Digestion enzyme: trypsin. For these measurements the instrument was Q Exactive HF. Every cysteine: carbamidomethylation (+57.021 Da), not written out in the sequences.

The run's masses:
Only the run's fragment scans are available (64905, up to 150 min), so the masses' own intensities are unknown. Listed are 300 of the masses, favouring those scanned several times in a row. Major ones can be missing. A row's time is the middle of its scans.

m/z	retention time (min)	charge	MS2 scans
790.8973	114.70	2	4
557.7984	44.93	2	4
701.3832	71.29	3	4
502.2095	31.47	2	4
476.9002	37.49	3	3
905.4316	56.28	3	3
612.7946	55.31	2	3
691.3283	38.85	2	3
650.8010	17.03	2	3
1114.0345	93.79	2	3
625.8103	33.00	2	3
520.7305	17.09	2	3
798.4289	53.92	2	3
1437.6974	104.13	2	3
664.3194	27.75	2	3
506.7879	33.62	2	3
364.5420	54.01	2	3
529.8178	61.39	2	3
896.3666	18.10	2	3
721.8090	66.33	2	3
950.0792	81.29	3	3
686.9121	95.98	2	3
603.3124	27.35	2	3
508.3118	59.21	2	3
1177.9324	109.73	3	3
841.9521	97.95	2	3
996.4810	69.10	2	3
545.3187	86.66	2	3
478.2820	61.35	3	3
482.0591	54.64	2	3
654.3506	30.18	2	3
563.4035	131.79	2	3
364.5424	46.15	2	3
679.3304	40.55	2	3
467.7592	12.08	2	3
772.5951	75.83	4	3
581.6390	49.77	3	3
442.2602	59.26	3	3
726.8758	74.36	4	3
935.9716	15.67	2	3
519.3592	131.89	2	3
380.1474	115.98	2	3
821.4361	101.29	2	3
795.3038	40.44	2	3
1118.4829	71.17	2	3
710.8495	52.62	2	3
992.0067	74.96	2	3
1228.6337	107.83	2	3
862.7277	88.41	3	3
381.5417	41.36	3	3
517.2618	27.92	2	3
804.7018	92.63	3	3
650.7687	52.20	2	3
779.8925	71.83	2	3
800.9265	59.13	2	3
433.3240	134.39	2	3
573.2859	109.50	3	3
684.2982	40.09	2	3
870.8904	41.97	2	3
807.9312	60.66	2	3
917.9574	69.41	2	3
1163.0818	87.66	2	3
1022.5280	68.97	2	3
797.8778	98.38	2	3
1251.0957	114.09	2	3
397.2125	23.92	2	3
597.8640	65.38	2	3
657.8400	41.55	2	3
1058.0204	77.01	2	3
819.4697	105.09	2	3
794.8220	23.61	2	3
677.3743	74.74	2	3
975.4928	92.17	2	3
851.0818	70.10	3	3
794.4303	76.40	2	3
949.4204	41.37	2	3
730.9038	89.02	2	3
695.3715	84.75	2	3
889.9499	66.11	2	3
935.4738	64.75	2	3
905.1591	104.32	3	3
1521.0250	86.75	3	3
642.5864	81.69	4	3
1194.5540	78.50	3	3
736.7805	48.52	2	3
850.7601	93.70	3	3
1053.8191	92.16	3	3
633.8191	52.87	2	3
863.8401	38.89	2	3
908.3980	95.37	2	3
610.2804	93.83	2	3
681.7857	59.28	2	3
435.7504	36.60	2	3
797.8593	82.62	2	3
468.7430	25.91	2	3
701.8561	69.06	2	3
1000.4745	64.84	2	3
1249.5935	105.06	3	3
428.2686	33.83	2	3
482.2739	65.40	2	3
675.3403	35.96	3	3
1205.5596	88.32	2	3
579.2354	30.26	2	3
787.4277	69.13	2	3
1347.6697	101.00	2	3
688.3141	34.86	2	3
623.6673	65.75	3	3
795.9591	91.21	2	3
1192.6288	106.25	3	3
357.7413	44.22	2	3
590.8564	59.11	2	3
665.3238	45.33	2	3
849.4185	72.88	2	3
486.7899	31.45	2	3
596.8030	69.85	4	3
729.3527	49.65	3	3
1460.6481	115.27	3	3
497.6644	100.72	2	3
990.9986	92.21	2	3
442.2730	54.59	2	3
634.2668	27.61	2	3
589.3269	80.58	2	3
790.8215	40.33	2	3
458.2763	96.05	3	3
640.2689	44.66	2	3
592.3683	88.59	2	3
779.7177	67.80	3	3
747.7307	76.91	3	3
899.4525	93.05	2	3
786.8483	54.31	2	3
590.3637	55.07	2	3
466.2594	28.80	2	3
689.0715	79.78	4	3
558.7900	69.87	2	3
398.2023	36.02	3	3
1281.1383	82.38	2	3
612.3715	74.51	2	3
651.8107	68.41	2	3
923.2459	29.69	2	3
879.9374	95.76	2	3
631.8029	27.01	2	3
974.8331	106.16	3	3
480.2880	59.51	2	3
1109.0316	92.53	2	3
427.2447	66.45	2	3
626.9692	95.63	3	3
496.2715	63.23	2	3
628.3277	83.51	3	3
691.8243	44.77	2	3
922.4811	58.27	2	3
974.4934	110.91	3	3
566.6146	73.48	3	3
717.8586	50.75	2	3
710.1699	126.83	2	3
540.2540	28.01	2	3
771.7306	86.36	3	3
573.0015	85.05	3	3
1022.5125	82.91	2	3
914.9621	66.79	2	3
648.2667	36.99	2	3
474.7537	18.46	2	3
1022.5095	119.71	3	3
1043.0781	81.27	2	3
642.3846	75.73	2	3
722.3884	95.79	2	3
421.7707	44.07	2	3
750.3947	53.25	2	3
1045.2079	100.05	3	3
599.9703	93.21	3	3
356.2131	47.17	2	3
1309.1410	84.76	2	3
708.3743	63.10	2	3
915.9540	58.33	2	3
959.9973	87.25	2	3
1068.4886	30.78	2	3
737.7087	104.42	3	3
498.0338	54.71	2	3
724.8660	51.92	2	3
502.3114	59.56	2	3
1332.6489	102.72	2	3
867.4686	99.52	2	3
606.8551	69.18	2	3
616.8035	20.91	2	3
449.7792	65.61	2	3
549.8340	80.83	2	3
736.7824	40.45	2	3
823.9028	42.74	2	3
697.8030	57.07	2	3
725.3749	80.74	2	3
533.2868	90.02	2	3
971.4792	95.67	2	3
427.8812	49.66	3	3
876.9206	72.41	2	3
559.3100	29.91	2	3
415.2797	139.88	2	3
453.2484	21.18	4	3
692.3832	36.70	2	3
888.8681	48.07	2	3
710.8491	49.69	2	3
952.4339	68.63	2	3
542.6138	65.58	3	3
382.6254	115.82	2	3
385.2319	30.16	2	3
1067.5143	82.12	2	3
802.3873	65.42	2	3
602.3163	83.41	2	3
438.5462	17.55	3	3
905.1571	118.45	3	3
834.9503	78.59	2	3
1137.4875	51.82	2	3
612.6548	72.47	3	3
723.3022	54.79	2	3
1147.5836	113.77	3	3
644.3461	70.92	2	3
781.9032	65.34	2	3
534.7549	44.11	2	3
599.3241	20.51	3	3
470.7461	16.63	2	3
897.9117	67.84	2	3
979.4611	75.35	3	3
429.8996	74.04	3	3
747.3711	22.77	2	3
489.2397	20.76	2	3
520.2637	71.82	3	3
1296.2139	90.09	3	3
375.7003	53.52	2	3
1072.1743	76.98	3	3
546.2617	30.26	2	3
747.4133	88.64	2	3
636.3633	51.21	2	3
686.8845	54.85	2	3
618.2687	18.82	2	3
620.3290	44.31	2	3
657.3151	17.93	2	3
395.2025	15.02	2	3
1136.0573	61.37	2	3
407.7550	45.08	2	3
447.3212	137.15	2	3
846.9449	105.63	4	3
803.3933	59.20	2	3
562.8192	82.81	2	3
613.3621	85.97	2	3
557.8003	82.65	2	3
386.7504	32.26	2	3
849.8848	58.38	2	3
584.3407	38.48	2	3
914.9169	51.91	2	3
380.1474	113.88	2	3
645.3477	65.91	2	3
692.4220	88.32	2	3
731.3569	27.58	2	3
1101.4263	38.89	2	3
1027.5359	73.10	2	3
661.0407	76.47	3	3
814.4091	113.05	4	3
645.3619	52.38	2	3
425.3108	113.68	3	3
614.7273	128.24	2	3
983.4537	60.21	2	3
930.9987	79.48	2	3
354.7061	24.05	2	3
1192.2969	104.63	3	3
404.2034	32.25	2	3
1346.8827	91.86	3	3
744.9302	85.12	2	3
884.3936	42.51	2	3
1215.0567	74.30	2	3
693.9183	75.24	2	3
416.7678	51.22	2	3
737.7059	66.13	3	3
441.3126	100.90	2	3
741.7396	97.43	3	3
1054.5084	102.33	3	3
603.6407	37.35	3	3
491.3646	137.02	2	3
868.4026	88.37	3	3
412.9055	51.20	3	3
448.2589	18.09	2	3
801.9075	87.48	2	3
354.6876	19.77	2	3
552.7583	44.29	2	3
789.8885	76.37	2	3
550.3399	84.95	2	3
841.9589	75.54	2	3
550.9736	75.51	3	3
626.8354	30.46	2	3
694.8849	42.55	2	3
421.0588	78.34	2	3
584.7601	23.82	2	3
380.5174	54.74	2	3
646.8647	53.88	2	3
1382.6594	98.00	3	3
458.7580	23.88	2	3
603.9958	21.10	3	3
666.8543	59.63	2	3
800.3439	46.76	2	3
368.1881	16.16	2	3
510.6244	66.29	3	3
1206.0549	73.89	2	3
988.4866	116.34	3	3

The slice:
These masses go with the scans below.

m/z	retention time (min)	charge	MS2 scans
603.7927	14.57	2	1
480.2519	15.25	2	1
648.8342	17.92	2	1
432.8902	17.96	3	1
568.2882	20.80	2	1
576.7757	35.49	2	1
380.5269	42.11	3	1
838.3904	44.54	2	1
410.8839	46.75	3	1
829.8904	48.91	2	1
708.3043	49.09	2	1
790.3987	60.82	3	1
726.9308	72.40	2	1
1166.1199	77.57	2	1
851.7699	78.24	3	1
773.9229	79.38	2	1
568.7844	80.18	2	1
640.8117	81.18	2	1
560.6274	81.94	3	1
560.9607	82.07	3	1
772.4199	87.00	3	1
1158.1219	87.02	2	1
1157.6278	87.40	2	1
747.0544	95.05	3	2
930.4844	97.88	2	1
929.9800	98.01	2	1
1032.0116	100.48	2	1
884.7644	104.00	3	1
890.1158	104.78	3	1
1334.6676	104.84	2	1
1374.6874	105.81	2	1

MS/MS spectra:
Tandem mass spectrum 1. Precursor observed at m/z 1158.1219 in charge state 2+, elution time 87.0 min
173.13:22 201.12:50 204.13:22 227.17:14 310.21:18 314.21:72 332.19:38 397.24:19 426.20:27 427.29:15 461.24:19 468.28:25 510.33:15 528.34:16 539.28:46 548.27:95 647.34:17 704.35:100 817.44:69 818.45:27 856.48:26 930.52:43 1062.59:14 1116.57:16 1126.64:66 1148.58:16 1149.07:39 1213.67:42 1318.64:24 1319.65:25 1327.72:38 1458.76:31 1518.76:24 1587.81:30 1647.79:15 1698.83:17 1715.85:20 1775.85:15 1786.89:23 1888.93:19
Peak labels: 204.13 -> y(2) +GK, 332.19 -> y(4) +GA, 461.24 -> y(5) +E, 548.27 -> y(6) +S, 647.34 -> y(7) +V, 704.35 -> y(8) +G, 817.44 -> y(9) +L, 930.52 -> y(10) +I, 1126.64 -> y(12) +PV, 1213.67 -> y(13) +S, 1327.72 -> y(14) +N, 1458.76 -> y(15) +M, 1587.81 -> y(16) +E, 1715.85 -> y(17) +Q, 1786.89 -> y(18) +A, 201.12 -> b(2) +SI, 314.21 -> b(3) +L, 427.29 -> b(4) +L, 528.34 -> b(5) +T, 856.48 -> b(8) +AQE, 1698.83 -> y(17)-NH3, 510.33 -> b(5)-H2O, 173.13 -> a(2), 227.17 -> internal-IL, 310.21 -> internal-PVI, 397.24 -> internal-SPVI
ID: SILLTAQEMNSPVILGVSEGAGK as its M+1 isotope
Probability correct: 99%

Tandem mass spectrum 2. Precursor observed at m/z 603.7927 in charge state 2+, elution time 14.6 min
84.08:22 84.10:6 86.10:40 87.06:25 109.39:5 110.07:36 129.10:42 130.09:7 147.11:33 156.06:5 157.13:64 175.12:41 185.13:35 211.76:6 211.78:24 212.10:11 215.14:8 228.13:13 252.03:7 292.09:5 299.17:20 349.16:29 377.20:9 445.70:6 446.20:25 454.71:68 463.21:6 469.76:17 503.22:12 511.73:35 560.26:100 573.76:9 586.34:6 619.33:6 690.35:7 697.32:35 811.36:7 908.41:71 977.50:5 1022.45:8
Peak labels: 175.12 -> y(1) +R, 463.21 -> y(3) +CQ, 560.26 -> y(4) +P, 697.32 -> y(5) +H, 349.16 -> y(5) 2+, 811.36 -> y(6) +N, 908.41 -> y(7) +P, 454.71 -> y(7) 2+, 1022.45 -> y(8) +N, 511.73 -> y(8) 2+, 185.13 -> b(2) +AL, 299.17 -> b(3) +N, 446.20 -> y(7)-NH3 2+, 503.22 -> y(8)-NH3 2+, 157.13 -> a(2), 212.10 -> internal-NP, 228.13 -> internal-LN, 86.10 -> immonium L/I, 87.06 -> immonium N, 110.07 -> immonium H
ID: ALNPNHPCQR
Probability correct: 99%

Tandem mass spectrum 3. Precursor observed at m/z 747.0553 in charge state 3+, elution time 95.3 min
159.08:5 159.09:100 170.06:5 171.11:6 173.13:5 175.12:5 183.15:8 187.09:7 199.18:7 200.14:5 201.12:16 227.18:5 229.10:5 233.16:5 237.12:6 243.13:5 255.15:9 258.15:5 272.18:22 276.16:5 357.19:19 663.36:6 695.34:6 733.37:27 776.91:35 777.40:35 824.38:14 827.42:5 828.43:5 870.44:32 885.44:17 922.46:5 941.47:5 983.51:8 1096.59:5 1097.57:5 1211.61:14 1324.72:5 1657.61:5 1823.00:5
Peak labels: 276.16 -> y(2) +EK, 733.37 -> y(7), 870.44 -> y(8) +H, 983.51 -> y(9) +L, 1096.59 -> y(10) +L, 1211.61 -> y(11) +D, 1324.72 -> y(12) +I, 776.91 -> y(14) 2+ +PM, 827.42 -> y(15) 2+ +T, 941.47 -> y(17) 2+ +LD, 171.11 -> b(2) +AV, 357.19 -> b(3) +W, 258.15 -> y(2)-H2O, 159.08 -> internal-GT, 199.18 -> internal-LL-CO, 227.18 -> internal-LL, 229.10 -> internal-PM, 243.13 -> internal-IE, 159.09 -> immonium W
ID: AVWLDTPMIDLLHGEGTIEK as its M+1 isotope
Probability correct: 99%

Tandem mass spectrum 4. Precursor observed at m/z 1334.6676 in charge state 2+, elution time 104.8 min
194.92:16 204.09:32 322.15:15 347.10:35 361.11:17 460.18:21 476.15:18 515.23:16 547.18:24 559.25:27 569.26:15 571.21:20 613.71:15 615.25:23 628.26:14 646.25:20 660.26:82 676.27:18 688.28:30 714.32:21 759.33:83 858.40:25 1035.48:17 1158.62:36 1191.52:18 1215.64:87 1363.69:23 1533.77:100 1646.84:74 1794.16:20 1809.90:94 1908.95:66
Peak labels: 1158.62 -> y(10), 1215.64 -> y(11) +G, 1533.77 -> y(14) +GNF, 1646.84 -> y(15) +L, 1809.90 -> y(16) +Y, 361.11 -> b(3) +AEC, 476.15 -> b(4) +D, 547.18 -> b(5) +A, 660.26 -> b(6) +L, 759.33 -> b(7) +V, 858.40 -> b(8) +V, 347.10 -> internal-CDA, 460.18 -> internal-CDAL
ID: AECDALVVYLGNFGPETEETLLVK as its M+1 isotope
Probability correct: 90%

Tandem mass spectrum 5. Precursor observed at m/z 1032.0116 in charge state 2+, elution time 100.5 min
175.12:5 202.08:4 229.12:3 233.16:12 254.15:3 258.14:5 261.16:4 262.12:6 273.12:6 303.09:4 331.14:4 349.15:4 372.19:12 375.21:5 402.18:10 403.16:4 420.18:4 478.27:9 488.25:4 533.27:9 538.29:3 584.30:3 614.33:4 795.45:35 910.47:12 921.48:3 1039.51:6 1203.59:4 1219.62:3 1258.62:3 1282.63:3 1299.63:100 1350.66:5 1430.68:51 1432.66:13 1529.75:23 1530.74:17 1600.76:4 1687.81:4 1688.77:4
Peak labels: 175.12 -> y(1) +R, 478.27 -> y(4) +GVF, 1039.51 -> y(9), 1299.63 -> y(11) +PY, 1430.68 -> y(12) +M, 1529.75 -> y(13) +V, 1600.76 -> y(14) +A, 1687.81 -> y(15) +S, 261.16 -> b(2) +IF, 375.21 -> b(3) +N, 533.27 -> b(5) +SA, 1282.63 -> y(11)-NH3, 614.33 -> b(6)-H2O, 233.16 -> a(2), 202.08 -> internal-NS, 258.14 -> internal-SAV, 262.12 -> internal-FN, 273.12 -> internal-NSA, 331.14 -> internal-FNS-H2O, 349.15 -> internal-FNS, 372.19 -> internal-NSAV
ID: IFNSAVMPYGDEFIGVFR as its M+1 isotope
Probability correct: 99%

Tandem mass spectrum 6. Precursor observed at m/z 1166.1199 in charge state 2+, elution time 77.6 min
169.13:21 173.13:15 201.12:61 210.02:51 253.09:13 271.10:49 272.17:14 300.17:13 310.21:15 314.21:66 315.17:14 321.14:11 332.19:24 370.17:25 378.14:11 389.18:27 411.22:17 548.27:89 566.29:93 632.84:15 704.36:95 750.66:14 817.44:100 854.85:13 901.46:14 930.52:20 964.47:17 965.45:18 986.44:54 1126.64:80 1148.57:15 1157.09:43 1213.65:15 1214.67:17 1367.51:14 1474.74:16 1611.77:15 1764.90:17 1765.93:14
Peak labels: 332.19 -> y(4), 548.27 -> y(6) +SE, 704.36 -> y(8) +GV, 817.44 -> y(9) +L, 930.52 -> y(10) +I, 1126.64 -> y(12) +PV, 1474.74 -> y(15) +M[+15.9949]NS, 201.12 -> b(2) +SI, 314.21 -> b(3) +L, 315.17 -> y(4)-NH3, 1765.93 -> b(17)-NH3, 173.13 -> a(2), 1157.09 -> p-NH3 2+, 310.21 -> internal-PVI
ID: SILLTAQEM[+15.9949]NSPVILGVSEGAGK as its M+1 isotope
Probability correct: 90%

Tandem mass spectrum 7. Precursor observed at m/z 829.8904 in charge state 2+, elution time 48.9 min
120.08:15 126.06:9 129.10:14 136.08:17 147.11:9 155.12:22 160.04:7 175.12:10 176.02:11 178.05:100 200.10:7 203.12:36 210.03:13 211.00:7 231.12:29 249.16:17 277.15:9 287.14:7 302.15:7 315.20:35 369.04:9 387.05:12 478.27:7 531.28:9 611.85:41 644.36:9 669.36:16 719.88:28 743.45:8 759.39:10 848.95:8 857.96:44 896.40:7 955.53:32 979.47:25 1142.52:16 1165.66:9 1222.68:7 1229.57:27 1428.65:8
Peak labels: 147.11 -> y(1) +K, 315.20 -> y(3) +PA, 531.28 -> y(5) +SE, 644.36 -> y(6) +I, 759.39 -> y(7) +D, 979.47 -> y(9) +GY, 1142.52 -> y(10) +Y, 1229.57 -> y(11) +S, 1428.65 -> y(13) +AQ, 231.12 -> b(2) +VM, 302.15 -> b(3) +A, 129.10 -> y(1)-H2O, 203.12 -> a(2), 287.14 -> internal-AQS, 136.08 -> immonium Y
ID: VMAQSYGYDISEPAK
Probability correct: 99%

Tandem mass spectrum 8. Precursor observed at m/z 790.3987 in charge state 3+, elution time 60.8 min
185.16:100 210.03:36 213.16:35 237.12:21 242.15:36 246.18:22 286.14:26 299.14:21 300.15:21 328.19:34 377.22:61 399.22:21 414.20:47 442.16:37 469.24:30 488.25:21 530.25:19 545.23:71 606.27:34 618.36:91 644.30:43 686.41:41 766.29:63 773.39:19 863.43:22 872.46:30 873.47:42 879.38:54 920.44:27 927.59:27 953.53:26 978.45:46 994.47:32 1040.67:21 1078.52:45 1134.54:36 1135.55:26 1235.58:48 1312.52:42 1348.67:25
Peak labels: 606.27 -> y(5), 766.29 -> y(6) +C, 879.38 -> y(7) +I, 978.45 -> y(8) +V, 1134.54 -> y(10) +GV, 1235.58 -> y(11) +T, 1348.67 -> y(12) +L, 1078.52 -> y(19) 2+, 213.16 -> b(2) +VI, 328.19 -> b(3) +D, 399.22 -> b(4) +A, 920.44 -> y(16)-NH3 2+, 185.16 -> a(2), 300.15 -> internal-IDA
ID: VIDAIQNEHLTGVVICSCSPR as its M+1 isotope
Probability correct: 98%

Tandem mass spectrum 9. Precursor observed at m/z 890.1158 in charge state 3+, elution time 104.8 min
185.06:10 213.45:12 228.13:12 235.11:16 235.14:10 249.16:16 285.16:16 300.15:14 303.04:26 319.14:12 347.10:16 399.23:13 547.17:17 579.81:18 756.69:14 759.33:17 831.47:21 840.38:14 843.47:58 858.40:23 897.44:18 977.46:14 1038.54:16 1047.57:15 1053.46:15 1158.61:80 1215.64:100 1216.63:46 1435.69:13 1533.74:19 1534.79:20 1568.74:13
Peak labels: 831.47 -> y(7), 1158.61 -> y(10) +PET, 579.81 -> y(10) 2+, 1215.64 -> y(11) +G, 1533.74 -> y(14) +GNF, 547.17 -> b(5), 759.33 -> b(7) +LV, 858.40 -> b(8) +V, 840.38 -> b(8)-H2O, 285.16 -> internal-LGN, 300.15 -> internal-DAL, 319.14 -> internal-GNF, 347.10 -> internal-CDA
ID: AECDALVVYLGNFGPETEETLLVK as its M+1 isotope
Probability correct: 90%

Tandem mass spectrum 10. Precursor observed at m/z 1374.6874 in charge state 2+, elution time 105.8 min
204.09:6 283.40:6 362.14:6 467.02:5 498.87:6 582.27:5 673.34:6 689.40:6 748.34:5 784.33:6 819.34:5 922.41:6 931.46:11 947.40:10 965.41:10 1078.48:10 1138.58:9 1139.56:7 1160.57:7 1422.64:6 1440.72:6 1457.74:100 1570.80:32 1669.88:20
Peak labels: 689.40 -> y(7), 1160.57 -> y(11), 1457.74 -> y(14) +PSL, 1570.80 -> y(15) +L, 1669.88 -> y(16) +V, 965.41 -> b(8), 1078.48 -> b(9) +I, 1440.72 -> y(14)-NH3, 582.27 -> b(5)-H2O, 784.33 -> b(7)-H2O, 947.40 -> b(8)-H2O
ID: ELEDLDSYIVLPSLNDNQGIMGALK as its M+1 isotope
Probability correct: 90%

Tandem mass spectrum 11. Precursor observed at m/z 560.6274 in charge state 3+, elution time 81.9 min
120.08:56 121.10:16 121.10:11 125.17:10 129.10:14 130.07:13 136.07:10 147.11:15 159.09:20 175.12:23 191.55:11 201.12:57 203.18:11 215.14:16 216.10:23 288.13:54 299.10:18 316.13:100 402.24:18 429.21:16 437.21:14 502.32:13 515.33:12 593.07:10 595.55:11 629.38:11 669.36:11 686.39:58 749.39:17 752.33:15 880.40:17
Peak labels: 175.12 -> y(1) +R, 402.24 -> y(3) +LN, 515.33 -> y(4) +I, 629.38 -> y(5) +N, 686.39 -> y(6) +G, 437.21 -> b(4), 752.33 -> b(6) +WE, 880.40 -> b(7) +Q, 669.36 -> y(6)-NH3, 201.12 -> a(2), 159.09 -> immonium W
ID: DLAHWEQIGNILNR as its M+1 isotope
Probability correct: 99%

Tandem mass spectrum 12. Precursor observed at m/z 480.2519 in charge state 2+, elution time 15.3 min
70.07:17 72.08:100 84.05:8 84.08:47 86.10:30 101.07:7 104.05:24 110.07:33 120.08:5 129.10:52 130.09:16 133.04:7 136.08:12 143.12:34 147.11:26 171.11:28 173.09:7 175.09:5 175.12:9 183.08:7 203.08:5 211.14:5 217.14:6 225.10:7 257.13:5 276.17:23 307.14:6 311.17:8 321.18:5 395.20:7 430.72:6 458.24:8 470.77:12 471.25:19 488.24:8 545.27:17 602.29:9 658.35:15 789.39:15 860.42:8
Peak labels: 147.11 -> y(1) +K, 321.18 -> y(3) +SS, 458.24 -> y(4) +H, 545.27 -> y(5) +S, 658.35 -> y(6) +L, 789.39 -> y(7) +M, 395.20 -> y(7) 2+, 860.42 -> y(8) +A, 430.72 -> y(8) 2+, 171.11 -> b(2) +VA, 129.10 -> y(1)-H2O, 130.09 -> y(1)-NH3, 143.12 -> a(2), 175.09 -> internal-AM-CO, 203.08 -> internal-AM, 225.10 -> internal-SH, 72.08 -> immonium V, 84.08 -> immonium K-NH3, 86.10 -> immonium L/I, 104.05 -> immonium M, 110.07 -> immonium H
ID: VAMLSHSSK
Probability correct: 99%

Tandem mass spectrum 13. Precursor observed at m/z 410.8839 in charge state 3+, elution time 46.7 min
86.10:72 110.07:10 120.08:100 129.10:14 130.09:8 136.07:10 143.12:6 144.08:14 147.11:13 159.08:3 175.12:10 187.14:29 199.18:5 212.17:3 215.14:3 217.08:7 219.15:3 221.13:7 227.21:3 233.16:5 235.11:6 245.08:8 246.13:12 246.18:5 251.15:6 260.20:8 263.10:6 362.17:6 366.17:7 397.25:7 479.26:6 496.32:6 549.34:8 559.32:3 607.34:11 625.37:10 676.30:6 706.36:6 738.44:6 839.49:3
Peak labels: 147.11 -> y(1) +K, 260.20 -> y(2) +I, 397.25 -> y(3) +H, 496.32 -> y(4) +V, 625.37 -> y(5) +E, 738.44 -> y(6) +I, 839.49 -> y(7) +T, 263.10 -> b(2) +FD, 129.10 -> y(1)-H2O, 130.09 -> y(1)-NH3, 235.11 -> a(2), 187.14 -> internal-TI-CO, 215.14 -> internal-TI, 217.08 -> internal-DE-CO, 245.08 -> internal-DE, 251.15 -> internal-HI, 366.17 -> internal-EVH, 479.26 -> internal-IEVH, 86.10 -> immonium L/I, 110.07 -> immonium H, 120.08 -> immonium F
ID: FDETIEVHIK
Probability correct: 99%

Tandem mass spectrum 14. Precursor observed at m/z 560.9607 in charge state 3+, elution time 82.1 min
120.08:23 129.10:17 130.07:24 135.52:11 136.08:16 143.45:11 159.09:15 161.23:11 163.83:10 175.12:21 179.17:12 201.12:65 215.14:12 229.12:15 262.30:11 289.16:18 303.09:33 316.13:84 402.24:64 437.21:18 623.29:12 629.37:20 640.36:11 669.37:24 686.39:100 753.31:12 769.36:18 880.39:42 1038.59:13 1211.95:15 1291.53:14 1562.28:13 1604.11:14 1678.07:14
Peak labels: 175.12 -> y(1) +R, 289.16 -> y(2) +N, 402.24 -> y(3) +L, 629.37 -> y(5) +NI, 686.39 -> y(6) +G, 229.12 -> b(2) +DL, 437.21 -> b(4) +AH, 623.29 -> b(5) +W, 880.39 -> b(7) +EQ, 669.37 -> y(6)-NH3, 201.12 -> a(2), 316.13 -> internal-WE, 159.09 -> immonium W
ID: DLAHWEQIGNILNR as its M+2 isotope
Probability correct: 99%

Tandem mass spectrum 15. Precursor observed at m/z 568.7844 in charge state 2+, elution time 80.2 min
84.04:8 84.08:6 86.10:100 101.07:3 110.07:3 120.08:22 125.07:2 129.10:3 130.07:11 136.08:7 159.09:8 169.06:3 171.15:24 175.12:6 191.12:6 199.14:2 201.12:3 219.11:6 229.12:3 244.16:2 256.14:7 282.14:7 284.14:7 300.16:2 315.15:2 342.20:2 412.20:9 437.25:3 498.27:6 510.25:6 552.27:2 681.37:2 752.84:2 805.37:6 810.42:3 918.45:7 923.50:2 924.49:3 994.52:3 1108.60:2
Peak labels: 175.12 -> y(1) +R, 805.37 -> y(6), 918.45 -> y(7) +L, 219.11 -> b(2) +FA, 191.12 -> a(2), 86.10 -> immonium L/I, 120.08 -> immonium F, 159.09 -> immonium W
ID: FALGNWWSR
Probability correct: 90%

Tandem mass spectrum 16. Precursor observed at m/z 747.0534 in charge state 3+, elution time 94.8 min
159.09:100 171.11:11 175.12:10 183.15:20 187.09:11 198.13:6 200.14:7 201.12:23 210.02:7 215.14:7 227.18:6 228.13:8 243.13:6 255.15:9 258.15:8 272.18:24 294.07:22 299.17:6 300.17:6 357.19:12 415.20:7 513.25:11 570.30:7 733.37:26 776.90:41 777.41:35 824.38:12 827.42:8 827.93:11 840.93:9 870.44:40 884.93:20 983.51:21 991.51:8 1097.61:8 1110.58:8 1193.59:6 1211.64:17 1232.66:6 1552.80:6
Peak labels: 733.37 -> y(7), 870.44 -> y(8) +H, 983.51 -> y(9) +L, 1211.64 -> y(11) +DL, 1552.80 -> y(14) +PMI, 776.90 -> y(14) 2+, 827.42 -> y(15) 2+ +T, 884.93 -> y(16) 2+ +D, 171.11 -> b(2) +AV, 357.19 -> b(3) +W, 258.15 -> y(2)-H2O, 1193.59 -> y(11)-H2O, 215.14 -> internal-TI, 227.18 -> internal-LL, 243.13 -> internal-IE, 272.18 -> internal-WL-CO, 300.17 -> internal-WL, 415.20 -> internal-WLD, 570.30 -> internal-PMIDL, 159.09 -> immonium W
ID: AVWLDTPMIDLLHGEGTIEK as its M+1 isotope
Probability correct: 90%

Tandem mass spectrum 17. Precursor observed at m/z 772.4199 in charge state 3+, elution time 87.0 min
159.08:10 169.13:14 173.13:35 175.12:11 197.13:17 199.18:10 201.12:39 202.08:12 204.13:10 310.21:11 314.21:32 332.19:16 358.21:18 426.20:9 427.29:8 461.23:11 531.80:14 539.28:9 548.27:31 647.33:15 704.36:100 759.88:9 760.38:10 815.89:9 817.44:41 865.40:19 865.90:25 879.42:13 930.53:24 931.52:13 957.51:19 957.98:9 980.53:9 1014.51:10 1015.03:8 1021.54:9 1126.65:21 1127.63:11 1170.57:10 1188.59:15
Peak labels: 204.13 -> y(2) +GK, 332.19 -> y(4) +GA, 461.23 -> y(5) +E, 548.27 -> y(6) +S, 647.33 -> y(7) +V, 704.36 -> y(8) +G, 817.44 -> y(9) +L, 930.53 -> y(10) +I, 1126.65 -> y(12) +PV, 201.12 -> b(2) +SI, 314.21 -> b(3) +L, 427.29 -> b(4) +L, 1188.59 -> b(11), 173.13 -> a(2), 169.13 -> internal-PV-CO, 197.13 -> internal-PV, 202.08 -> internal-NS, 310.21 -> internal-PVI
ID: SILLTAQEMNSPVILGVSEGAGK as its M+1 isotope
Probability correct: 99%

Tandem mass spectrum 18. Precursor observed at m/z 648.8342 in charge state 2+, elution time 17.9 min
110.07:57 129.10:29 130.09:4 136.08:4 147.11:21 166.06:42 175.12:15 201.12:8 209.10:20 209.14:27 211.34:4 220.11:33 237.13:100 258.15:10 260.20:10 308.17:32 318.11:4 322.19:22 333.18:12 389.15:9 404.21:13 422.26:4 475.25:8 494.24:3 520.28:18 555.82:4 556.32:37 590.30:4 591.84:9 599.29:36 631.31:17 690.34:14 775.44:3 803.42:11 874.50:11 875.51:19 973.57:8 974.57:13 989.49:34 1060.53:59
Peak labels: 147.11 -> y(1) +K, 333.18 -> y(3) +GE, 404.21 -> y(4) +A, 475.25 -> y(5) +A, 690.34 -> y(7) +TN, 803.42 -> y(8) +I, 989.49 -> y(10) +GE, 1060.53 -> y(11) +A, 599.29 -> y(12) 2+ +H, 237.13 -> b(2) +VH, 308.17 -> b(3) +A, 494.24 -> b(5) +GE, 129.10 -> y(1)-H2O, 130.09 -> y(1)-NH3, 258.15 -> y(2)-H2O, 209.14 -> a(2), 209.10 -> internal-HA, 110.07 -> immonium H
ID: VHAGEITNAAGEK
Probability correct: 99%

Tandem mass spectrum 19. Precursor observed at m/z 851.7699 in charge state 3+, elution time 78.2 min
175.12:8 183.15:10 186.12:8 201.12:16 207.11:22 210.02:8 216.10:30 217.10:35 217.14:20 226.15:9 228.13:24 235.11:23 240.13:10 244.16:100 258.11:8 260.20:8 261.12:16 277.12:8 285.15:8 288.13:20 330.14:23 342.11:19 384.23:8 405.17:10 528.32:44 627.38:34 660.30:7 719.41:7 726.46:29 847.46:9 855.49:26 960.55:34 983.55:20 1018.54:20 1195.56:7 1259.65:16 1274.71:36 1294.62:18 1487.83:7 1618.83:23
Peak labels: 244.16 -> y(2) +PK, 528.32 -> y(6), 627.38 -> y(7) +V, 726.46 -> y(8) +V, 855.49 -> y(9) +E, 983.55 -> y(10) +Q, 1259.65 -> y(12) +FE, 1618.83 -> y(15) +PYV, 235.11 -> b(2) +FS, 1195.56 -> b(11), 1294.62 -> b(12) +V, 226.15 -> y(2)-H2O, 217.10 -> b(2)-H2O, 288.13 -> b(3)-H2O, 660.30 -> b(7)-H2O, 207.11 -> a(2), 216.10 -> internal-ASG, 228.13 -> internal-GAV, 258.11 -> internal-EQ, 261.12 -> internal-PY, 277.12 -> internal-FE, 285.15 -> internal-VGGA
ID: FSASGDLEKPYVFEQEVVGGAVPK
Probability correct: 90%

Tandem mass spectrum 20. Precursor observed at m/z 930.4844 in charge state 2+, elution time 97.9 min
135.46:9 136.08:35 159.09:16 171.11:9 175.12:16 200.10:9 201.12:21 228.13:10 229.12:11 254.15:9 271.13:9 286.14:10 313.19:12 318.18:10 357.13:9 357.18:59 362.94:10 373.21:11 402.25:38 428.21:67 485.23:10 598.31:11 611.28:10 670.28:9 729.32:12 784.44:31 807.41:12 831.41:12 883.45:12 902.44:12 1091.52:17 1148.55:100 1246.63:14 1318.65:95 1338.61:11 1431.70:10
Peak labels: 175.12 -> y(1) +R, 402.25 -> y(3) +LN, 784.44 -> y(7), 1091.52 -> y(9) +CF, 1148.55 -> y(10) +G, 1318.65 -> y(12) +GI, 229.12 -> b(2) +DI, 357.18 -> b(3) +Q, 428.21 -> b(4) +A, 598.31 -> b(6) +LG, 807.41 -> y(15)-NH3 2+, 201.12 -> a(2), 171.11 -> internal-LG, 228.13 -> internal-LN, 313.19 -> internal-IQA
ID: DIQALGIGCFGPIDLNR as its M+1 isotope
Probability correct: 99%

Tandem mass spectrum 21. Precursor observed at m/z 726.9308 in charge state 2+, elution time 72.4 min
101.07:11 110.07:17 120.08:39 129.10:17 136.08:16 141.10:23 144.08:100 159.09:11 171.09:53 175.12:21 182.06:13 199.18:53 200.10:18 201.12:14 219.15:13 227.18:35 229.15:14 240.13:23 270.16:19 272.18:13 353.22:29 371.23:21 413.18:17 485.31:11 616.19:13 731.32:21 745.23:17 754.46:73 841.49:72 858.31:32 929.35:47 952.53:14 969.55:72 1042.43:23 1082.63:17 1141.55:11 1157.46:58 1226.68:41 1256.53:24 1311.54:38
Peak labels: 175.12 -> y(1) +R, 754.46 -> y(7), 841.49 -> y(8) +S, 969.55 -> y(9) +Q, 1082.63 -> y(10) +I, 1226.68 -> y(12) +GS, 227.18 -> b(2) +LL, 371.23 -> b(4) +GS, 952.53 -> y(9)-NH3, 353.22 -> b(4)-H2O, 199.18 -> a(2), 101.07 -> immonium Q
ID: LLGSIQSPIANLAR
Probability correct: 90%

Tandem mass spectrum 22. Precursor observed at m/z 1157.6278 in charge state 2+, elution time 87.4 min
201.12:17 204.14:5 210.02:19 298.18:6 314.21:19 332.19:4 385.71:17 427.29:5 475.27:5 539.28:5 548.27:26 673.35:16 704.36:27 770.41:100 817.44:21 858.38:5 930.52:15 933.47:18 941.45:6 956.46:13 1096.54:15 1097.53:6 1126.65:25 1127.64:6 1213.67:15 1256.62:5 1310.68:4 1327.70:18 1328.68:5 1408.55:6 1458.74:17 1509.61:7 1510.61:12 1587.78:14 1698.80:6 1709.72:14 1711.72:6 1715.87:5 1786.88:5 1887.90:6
Peak labels: 204.14 -> y(2) +GK, 332.19 -> y(4) +GA, 548.27 -> y(6) +SE, 704.36 -> y(8) +GV, 817.44 -> y(9) +L, 930.52 -> y(10) +I, 1126.65 -> y(12) +PV, 1213.67 -> y(13) +S, 1327.70 -> y(14) +N, 1458.74 -> y(15) +M, 1587.78 -> y(16) +E, 1715.87 -> y(17) +Q, 1786.88 -> y(18) +A, 201.12 -> b(2) +SI, 314.21 -> b(3) +L, 427.29 -> b(4) +L, 1310.68 -> y(14)-NH3, 1698.80 -> y(17)-NH3
ID: SILLTAQEMNSPVILGVSEGAGK
Probability correct: 90%

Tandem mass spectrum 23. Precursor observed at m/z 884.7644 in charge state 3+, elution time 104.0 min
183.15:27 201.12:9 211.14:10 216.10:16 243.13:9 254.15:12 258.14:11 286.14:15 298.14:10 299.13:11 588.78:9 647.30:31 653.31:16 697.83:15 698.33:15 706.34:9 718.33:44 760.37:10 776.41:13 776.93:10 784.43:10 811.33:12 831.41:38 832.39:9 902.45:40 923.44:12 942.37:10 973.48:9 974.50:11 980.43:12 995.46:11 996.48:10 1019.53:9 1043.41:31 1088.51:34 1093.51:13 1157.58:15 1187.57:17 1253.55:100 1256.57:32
Peak labels: 647.30 -> y(6), 718.33 -> y(7) +A, 831.41 -> y(8) +I, 902.45 -> y(9) +A, 973.48 -> y(10) +A, 1088.51 -> y(11) +D, 1187.57 -> y(12) +V, 996.48 -> y(20) 2+, 760.37 -> b(8), 923.44 -> b(9) +Y, 980.43 -> b(10) +G, 1093.51 -> b(11) +L, 258.14 -> y(2)-H2O, 286.14 -> internal-DAV
ID: VFGGNDAVYGLTEAAVDAAIAANGEEK
Probability correct: 90%

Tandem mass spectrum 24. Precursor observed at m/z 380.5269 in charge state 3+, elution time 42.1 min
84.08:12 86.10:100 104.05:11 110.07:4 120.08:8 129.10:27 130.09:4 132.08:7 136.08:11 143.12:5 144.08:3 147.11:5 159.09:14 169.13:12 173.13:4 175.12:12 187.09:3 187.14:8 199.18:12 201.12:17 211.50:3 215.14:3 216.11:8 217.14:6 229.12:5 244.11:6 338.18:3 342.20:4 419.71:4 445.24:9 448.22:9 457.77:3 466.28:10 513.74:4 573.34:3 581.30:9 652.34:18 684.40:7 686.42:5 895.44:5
Peak labels: 175.12 -> y(1) +R, 338.18 -> y(2) +Y, 466.28 -> y(3) +K, 581.30 -> y(4) +D, 652.34 -> y(5) +A, 419.71 -> y(6) 2+ +W, 895.44 -> y(7) +G, 448.22 -> y(7) 2+, 513.74 -> y(8) 2+ +M, 217.14 -> a(2), 216.11 -> internal-GW-CO, 244.11 -> internal-GW, 84.08 -> immonium K-NH3, 86.10 -> immonium L/I, 104.05 -> immonium M, 136.08 -> immonium Y, 159.09 -> immonium W
ID: IMGWADKYR
Probability correct: 99%
Likely also present: LIDILKPSNK, charge 3, m/z 380.90; its peaks: 147.11 -> y(1), 342.20 -> b(3), 445.24 -> y(4), 573.34 -> y(5), 686.42 -> y(6)

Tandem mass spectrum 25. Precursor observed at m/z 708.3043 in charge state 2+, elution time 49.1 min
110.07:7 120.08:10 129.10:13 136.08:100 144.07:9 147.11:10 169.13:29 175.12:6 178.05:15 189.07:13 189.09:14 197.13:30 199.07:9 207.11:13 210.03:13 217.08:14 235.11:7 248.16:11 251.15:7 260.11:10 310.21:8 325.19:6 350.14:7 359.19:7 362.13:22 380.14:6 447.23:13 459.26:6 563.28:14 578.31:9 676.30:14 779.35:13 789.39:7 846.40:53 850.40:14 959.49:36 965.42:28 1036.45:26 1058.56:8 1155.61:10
Peak labels: 147.11 -> y(1) +K, 248.16 -> y(2) +T, 563.28 -> y(4) +WE, 779.35 -> y(6) +SE, 850.40 -> y(7) +A, 965.42 -> y(8) +D, 1036.45 -> y(9) +A, 217.08 -> b(2) +DT, 380.14 -> b(3) +Y, 129.10 -> y(1)-H2O, 359.19 -> y(3)-H2O, 199.07 -> b(2)-H2O, 362.13 -> b(3)-H2O, 189.09 -> a(2), 207.11 -> internal-YA-CO, 235.11 -> internal-YA, 350.14 -> internal-YAD, 136.08 -> immonium Y
ID: DTYADASEWETK
Probability correct: 99%

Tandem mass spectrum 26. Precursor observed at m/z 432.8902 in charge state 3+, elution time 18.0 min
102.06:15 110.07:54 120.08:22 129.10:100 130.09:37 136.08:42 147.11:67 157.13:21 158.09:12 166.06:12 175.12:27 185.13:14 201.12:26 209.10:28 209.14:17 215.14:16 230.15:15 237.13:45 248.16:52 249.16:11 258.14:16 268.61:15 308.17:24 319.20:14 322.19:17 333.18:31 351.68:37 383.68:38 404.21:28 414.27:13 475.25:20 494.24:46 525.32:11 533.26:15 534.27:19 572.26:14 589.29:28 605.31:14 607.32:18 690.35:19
The same neutral mass as scan 18, at another charge and at about the same time. The peaks in common include that scan's b(2), b(3), b(5), y(1), y(3), y(4), y(5) and y(7).
Peak labels: 147.11 -> y(1) +K, 333.18 -> y(3) +GE, 404.21 -> y(4) +A, 475.25 -> y(5) +A, 589.29 -> y(6) +N, 690.35 -> y(7) +T, 237.13 -> b(2) +VH, 308.17 -> b(3) +A, 494.24 -> b(5) +GE, 607.32 -> b(6) +I, 129.10 -> y(1)-H2O, 130.09 -> y(1)-NH3, 258.14 -> y(2)-H2O, 572.26 -> y(6)-NH3, 209.14 -> a(2), 209.10 -> internal-HA, 215.14 -> internal-IT, 102.06 -> immonium E, 110.07 -> immonium H
ID: VHAGEITNAAGEK
Probability correct: 99%

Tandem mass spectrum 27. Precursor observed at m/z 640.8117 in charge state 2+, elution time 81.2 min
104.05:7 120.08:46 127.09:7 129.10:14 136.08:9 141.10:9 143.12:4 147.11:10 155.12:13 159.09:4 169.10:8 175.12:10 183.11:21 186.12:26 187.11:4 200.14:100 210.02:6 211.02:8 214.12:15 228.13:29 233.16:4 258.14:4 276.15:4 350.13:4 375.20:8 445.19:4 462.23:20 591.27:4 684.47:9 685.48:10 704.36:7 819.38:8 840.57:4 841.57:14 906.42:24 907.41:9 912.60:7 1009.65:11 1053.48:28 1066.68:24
Peak labels: 147.11 -> y(1) +K, 276.15 -> y(2) +E, 591.27 -> y(4) +EW, 704.36 -> y(5) +L, 906.42 -> y(7) +SD, 1053.48 -> y(8) +F, 228.13 -> b(2) +NL, 375.20 -> b(3) +F, 462.23 -> b(4) +S, 819.38 -> b(7) +DLE, 129.10 -> y(1)-H2O, 258.14 -> y(2)-H2O, 445.19 -> y(7)-NH3 2+, 200.14 -> a(2), 350.13 -> internal-FSD, 120.08 -> immonium F, 159.09 -> immonium W
ID: NLFSDLEWEK
Probability correct: 99%

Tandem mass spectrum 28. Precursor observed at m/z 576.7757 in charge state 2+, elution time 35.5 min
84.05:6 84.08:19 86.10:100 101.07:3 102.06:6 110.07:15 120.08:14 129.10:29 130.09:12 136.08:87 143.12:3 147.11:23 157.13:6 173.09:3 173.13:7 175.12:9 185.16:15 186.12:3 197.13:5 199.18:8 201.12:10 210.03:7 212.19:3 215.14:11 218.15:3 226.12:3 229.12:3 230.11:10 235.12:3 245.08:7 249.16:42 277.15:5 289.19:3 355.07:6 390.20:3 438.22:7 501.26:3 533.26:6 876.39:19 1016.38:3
Peak labels: 147.11 -> y(1) +K, 218.15 -> y(2) +A, 289.19 -> y(3) +A, 533.26 -> y(5) +DE, 876.39 -> y(8) +DEV, 277.15 -> b(2) +YL, 129.10 -> y(1)-H2O, 130.09 -> y(1)-NH3, 201.12 -> y(2)-NH3, 249.16 -> a(2), 229.12 -> internal-LD, 245.08 -> internal-DE, 84.05 -> immonium E-H2O, 84.08 -> immonium K-NH3, 86.10 -> immonium L/I, 102.06 -> immonium E, 136.08 -> immonium Y
ID: YLDEVDEAAK
Probability correct: 99%

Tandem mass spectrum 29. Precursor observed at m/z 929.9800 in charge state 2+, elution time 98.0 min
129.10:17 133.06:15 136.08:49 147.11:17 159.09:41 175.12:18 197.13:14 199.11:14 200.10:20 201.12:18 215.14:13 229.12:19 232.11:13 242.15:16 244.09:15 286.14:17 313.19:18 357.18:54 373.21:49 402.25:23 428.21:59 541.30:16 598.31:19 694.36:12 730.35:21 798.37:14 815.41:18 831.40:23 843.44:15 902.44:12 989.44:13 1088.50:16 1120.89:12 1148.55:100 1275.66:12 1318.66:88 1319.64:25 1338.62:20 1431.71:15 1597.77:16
Peak labels: 175.12 -> y(1) +R, 402.25 -> y(3) +LN, 1148.55 -> y(10), 1318.66 -> y(12) +GI, 229.12 -> b(2) +DI, 357.18 -> b(3) +Q, 428.21 -> b(4) +A, 541.30 -> b(5) +L, 598.31 -> b(6) +G, 201.12 -> a(2), 200.10 -> internal-QA, 242.15 -> internal-IQ, 313.19 -> internal-IQA
ID: DIQALGIGCFGPIDLNR
Probability correct: 99%

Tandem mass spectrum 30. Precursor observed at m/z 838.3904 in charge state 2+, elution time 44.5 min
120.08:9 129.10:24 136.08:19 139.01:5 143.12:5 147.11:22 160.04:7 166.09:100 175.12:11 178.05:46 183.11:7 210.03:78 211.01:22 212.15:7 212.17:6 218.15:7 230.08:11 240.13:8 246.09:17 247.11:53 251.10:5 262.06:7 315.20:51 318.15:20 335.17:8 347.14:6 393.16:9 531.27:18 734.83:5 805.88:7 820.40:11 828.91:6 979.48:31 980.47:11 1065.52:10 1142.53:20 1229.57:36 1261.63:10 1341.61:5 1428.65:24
Peak labels: 147.11 -> y(1) +K, 218.15 -> y(2) +A, 315.20 -> y(3) +P, 531.27 -> y(5) +SE, 979.48 -> y(9), 1142.53 -> y(10) +Y, 1229.57 -> y(11) +S, 1428.65 -> y(13) +AQ, 247.11 -> b(2) +VM[+15.9949], 318.15 -> b(3) +A, 129.10 -> y(1)-H2O, 183.11 -> b(2)-CH4SO, 805.88 -> p-CH4SO 2+, 347.14 -> internal-M[+15.9949]AQ, 136.08 -> immonium Y
ID: VM[+15.9949]AQSYGYDISEPAK as its M+1 isotope
Probability correct: 99%

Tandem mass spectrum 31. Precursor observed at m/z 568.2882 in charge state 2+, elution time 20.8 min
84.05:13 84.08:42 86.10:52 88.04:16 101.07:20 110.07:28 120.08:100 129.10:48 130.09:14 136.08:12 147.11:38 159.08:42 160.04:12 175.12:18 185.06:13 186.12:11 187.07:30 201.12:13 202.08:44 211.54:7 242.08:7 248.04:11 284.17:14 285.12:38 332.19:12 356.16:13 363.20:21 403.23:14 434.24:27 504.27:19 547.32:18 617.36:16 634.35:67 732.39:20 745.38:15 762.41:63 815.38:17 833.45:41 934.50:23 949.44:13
Peak labels: 175.12 -> y(1) +R, 363.20 -> y(3) +ST, 434.24 -> y(4) +A, 547.32 -> y(5) +L, 634.35 -> y(6) +S, 762.41 -> y(7) +Q, 833.45 -> y(8) +A, 934.50 -> y(9) +T, 202.08 -> b(2) +SN, 745.38 -> y(7)-NH3, 185.06 -> b(2)-NH3, 285.12 -> b(3)-H2O, 356.16 -> b(4)-H2O, 159.08 -> internal-AS, 201.12 -> internal-SL, 84.05 -> immonium Q-NH3, 86.10 -> immonium L/I, 101.07 -> immonium Q
ID: SNTAQSLASTR
Probability correct: 99%
Likely also present: DAGCDLTAGQK, charge 2, m/z 568.25; its peaks: 147.11 -> y(1), 187.07 -> b(2), 332.19 -> y(3), 403.23 -> y(4), 504.27 -> y(5), 732.39 -> y(7), 949.44 -> y(9)

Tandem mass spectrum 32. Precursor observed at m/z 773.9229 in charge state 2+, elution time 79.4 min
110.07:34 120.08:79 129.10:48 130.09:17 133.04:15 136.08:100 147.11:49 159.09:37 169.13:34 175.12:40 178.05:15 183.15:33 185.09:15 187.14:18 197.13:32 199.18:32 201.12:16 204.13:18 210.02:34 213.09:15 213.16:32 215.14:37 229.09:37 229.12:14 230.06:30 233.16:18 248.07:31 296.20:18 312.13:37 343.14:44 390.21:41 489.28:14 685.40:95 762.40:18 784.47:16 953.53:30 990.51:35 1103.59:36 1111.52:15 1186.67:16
Peak labels: 147.11 -> y(1) +K, 204.13 -> y(2) +G, 390.21 -> y(3) +W, 489.28 -> y(4) +V, 685.40 -> y(6) +PV, 784.47 -> y(7) +V, 1186.67 -> y(11), 248.07 -> b(2) +CS, 129.10 -> y(1)-H2O, 130.09 -> y(1)-NH3, 230.06 -> b(2)-H2O, 343.14 -> b(3)-H2O, 133.04 -> a(1), 296.20 -> internal-VPV, 159.09 -> immonium W
ID: CSISTTLVPVVWGK
Probability correct: 99%

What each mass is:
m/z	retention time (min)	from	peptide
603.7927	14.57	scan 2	ALNPNHPCQR
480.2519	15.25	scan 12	VAMLSHSSK
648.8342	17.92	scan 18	VHAGEITNAAGEK
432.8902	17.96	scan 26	VHAGEITNAAGEK
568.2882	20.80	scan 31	SNTAQSLASTR
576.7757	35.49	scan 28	YLDEVDEAAK
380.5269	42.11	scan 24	IMGWADKYR
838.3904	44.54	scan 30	VM[+15.9949]AQSYGYDISEPAK as its M+1 isotope
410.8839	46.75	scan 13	FDETIEVHIK
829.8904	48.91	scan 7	VMAQSYGYDISEPAK
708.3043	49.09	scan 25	DTYADASEWETK
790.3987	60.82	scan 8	VIDAIQNEHLTGVVICSCSPR as its M+1 isotope
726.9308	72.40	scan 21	LLGSIQSPIANLAR
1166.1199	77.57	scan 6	SILLTAQEM[+15.9949]NSPVILGVSEGAGK as its M+1 isotope
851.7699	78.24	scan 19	FSASGDLEKPYVFEQEVVGGAVPK
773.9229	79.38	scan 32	CSISTTLVPVVWGK
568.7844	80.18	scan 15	FALGNWWSR
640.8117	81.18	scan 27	NLFSDLEWEK
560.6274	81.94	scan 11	DLAHWEQIGNILNR as its M+1 isotope
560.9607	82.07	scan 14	DLAHWEQIGNILNR as its M+2 isotope
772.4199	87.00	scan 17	SILLTAQEMNSPVILGVSEGAGK as its M+1 isotope
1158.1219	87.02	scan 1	SILLTAQEMNSPVILGVSEGAGK as its M+1 isotope
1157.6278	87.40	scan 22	SILLTAQEMNSPVILGVSEGAGK
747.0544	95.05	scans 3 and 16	AVWLDTPMIDLLHGEGTIEK as its M+1 isotope
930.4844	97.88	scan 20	DIQALGIGCFGPIDLNR as its M+1 isotope
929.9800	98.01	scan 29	DIQALGIGCFGPIDLNR
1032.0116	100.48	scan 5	IFNSAVMPYGDEFIGVFR as its M+1 isotope
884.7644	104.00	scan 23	VFGGNDAVYGLTEAAVDAAIAANGEEK
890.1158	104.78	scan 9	AECDALVVYLGNFGPETEETLLVK as its M+1 isotope
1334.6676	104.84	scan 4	AECDALVVYLGNFGPETEETLLVK as its M+1 isotope
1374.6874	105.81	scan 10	ELEDLDSYIVLPSLNDNQGIMGALK as its M+1 isotope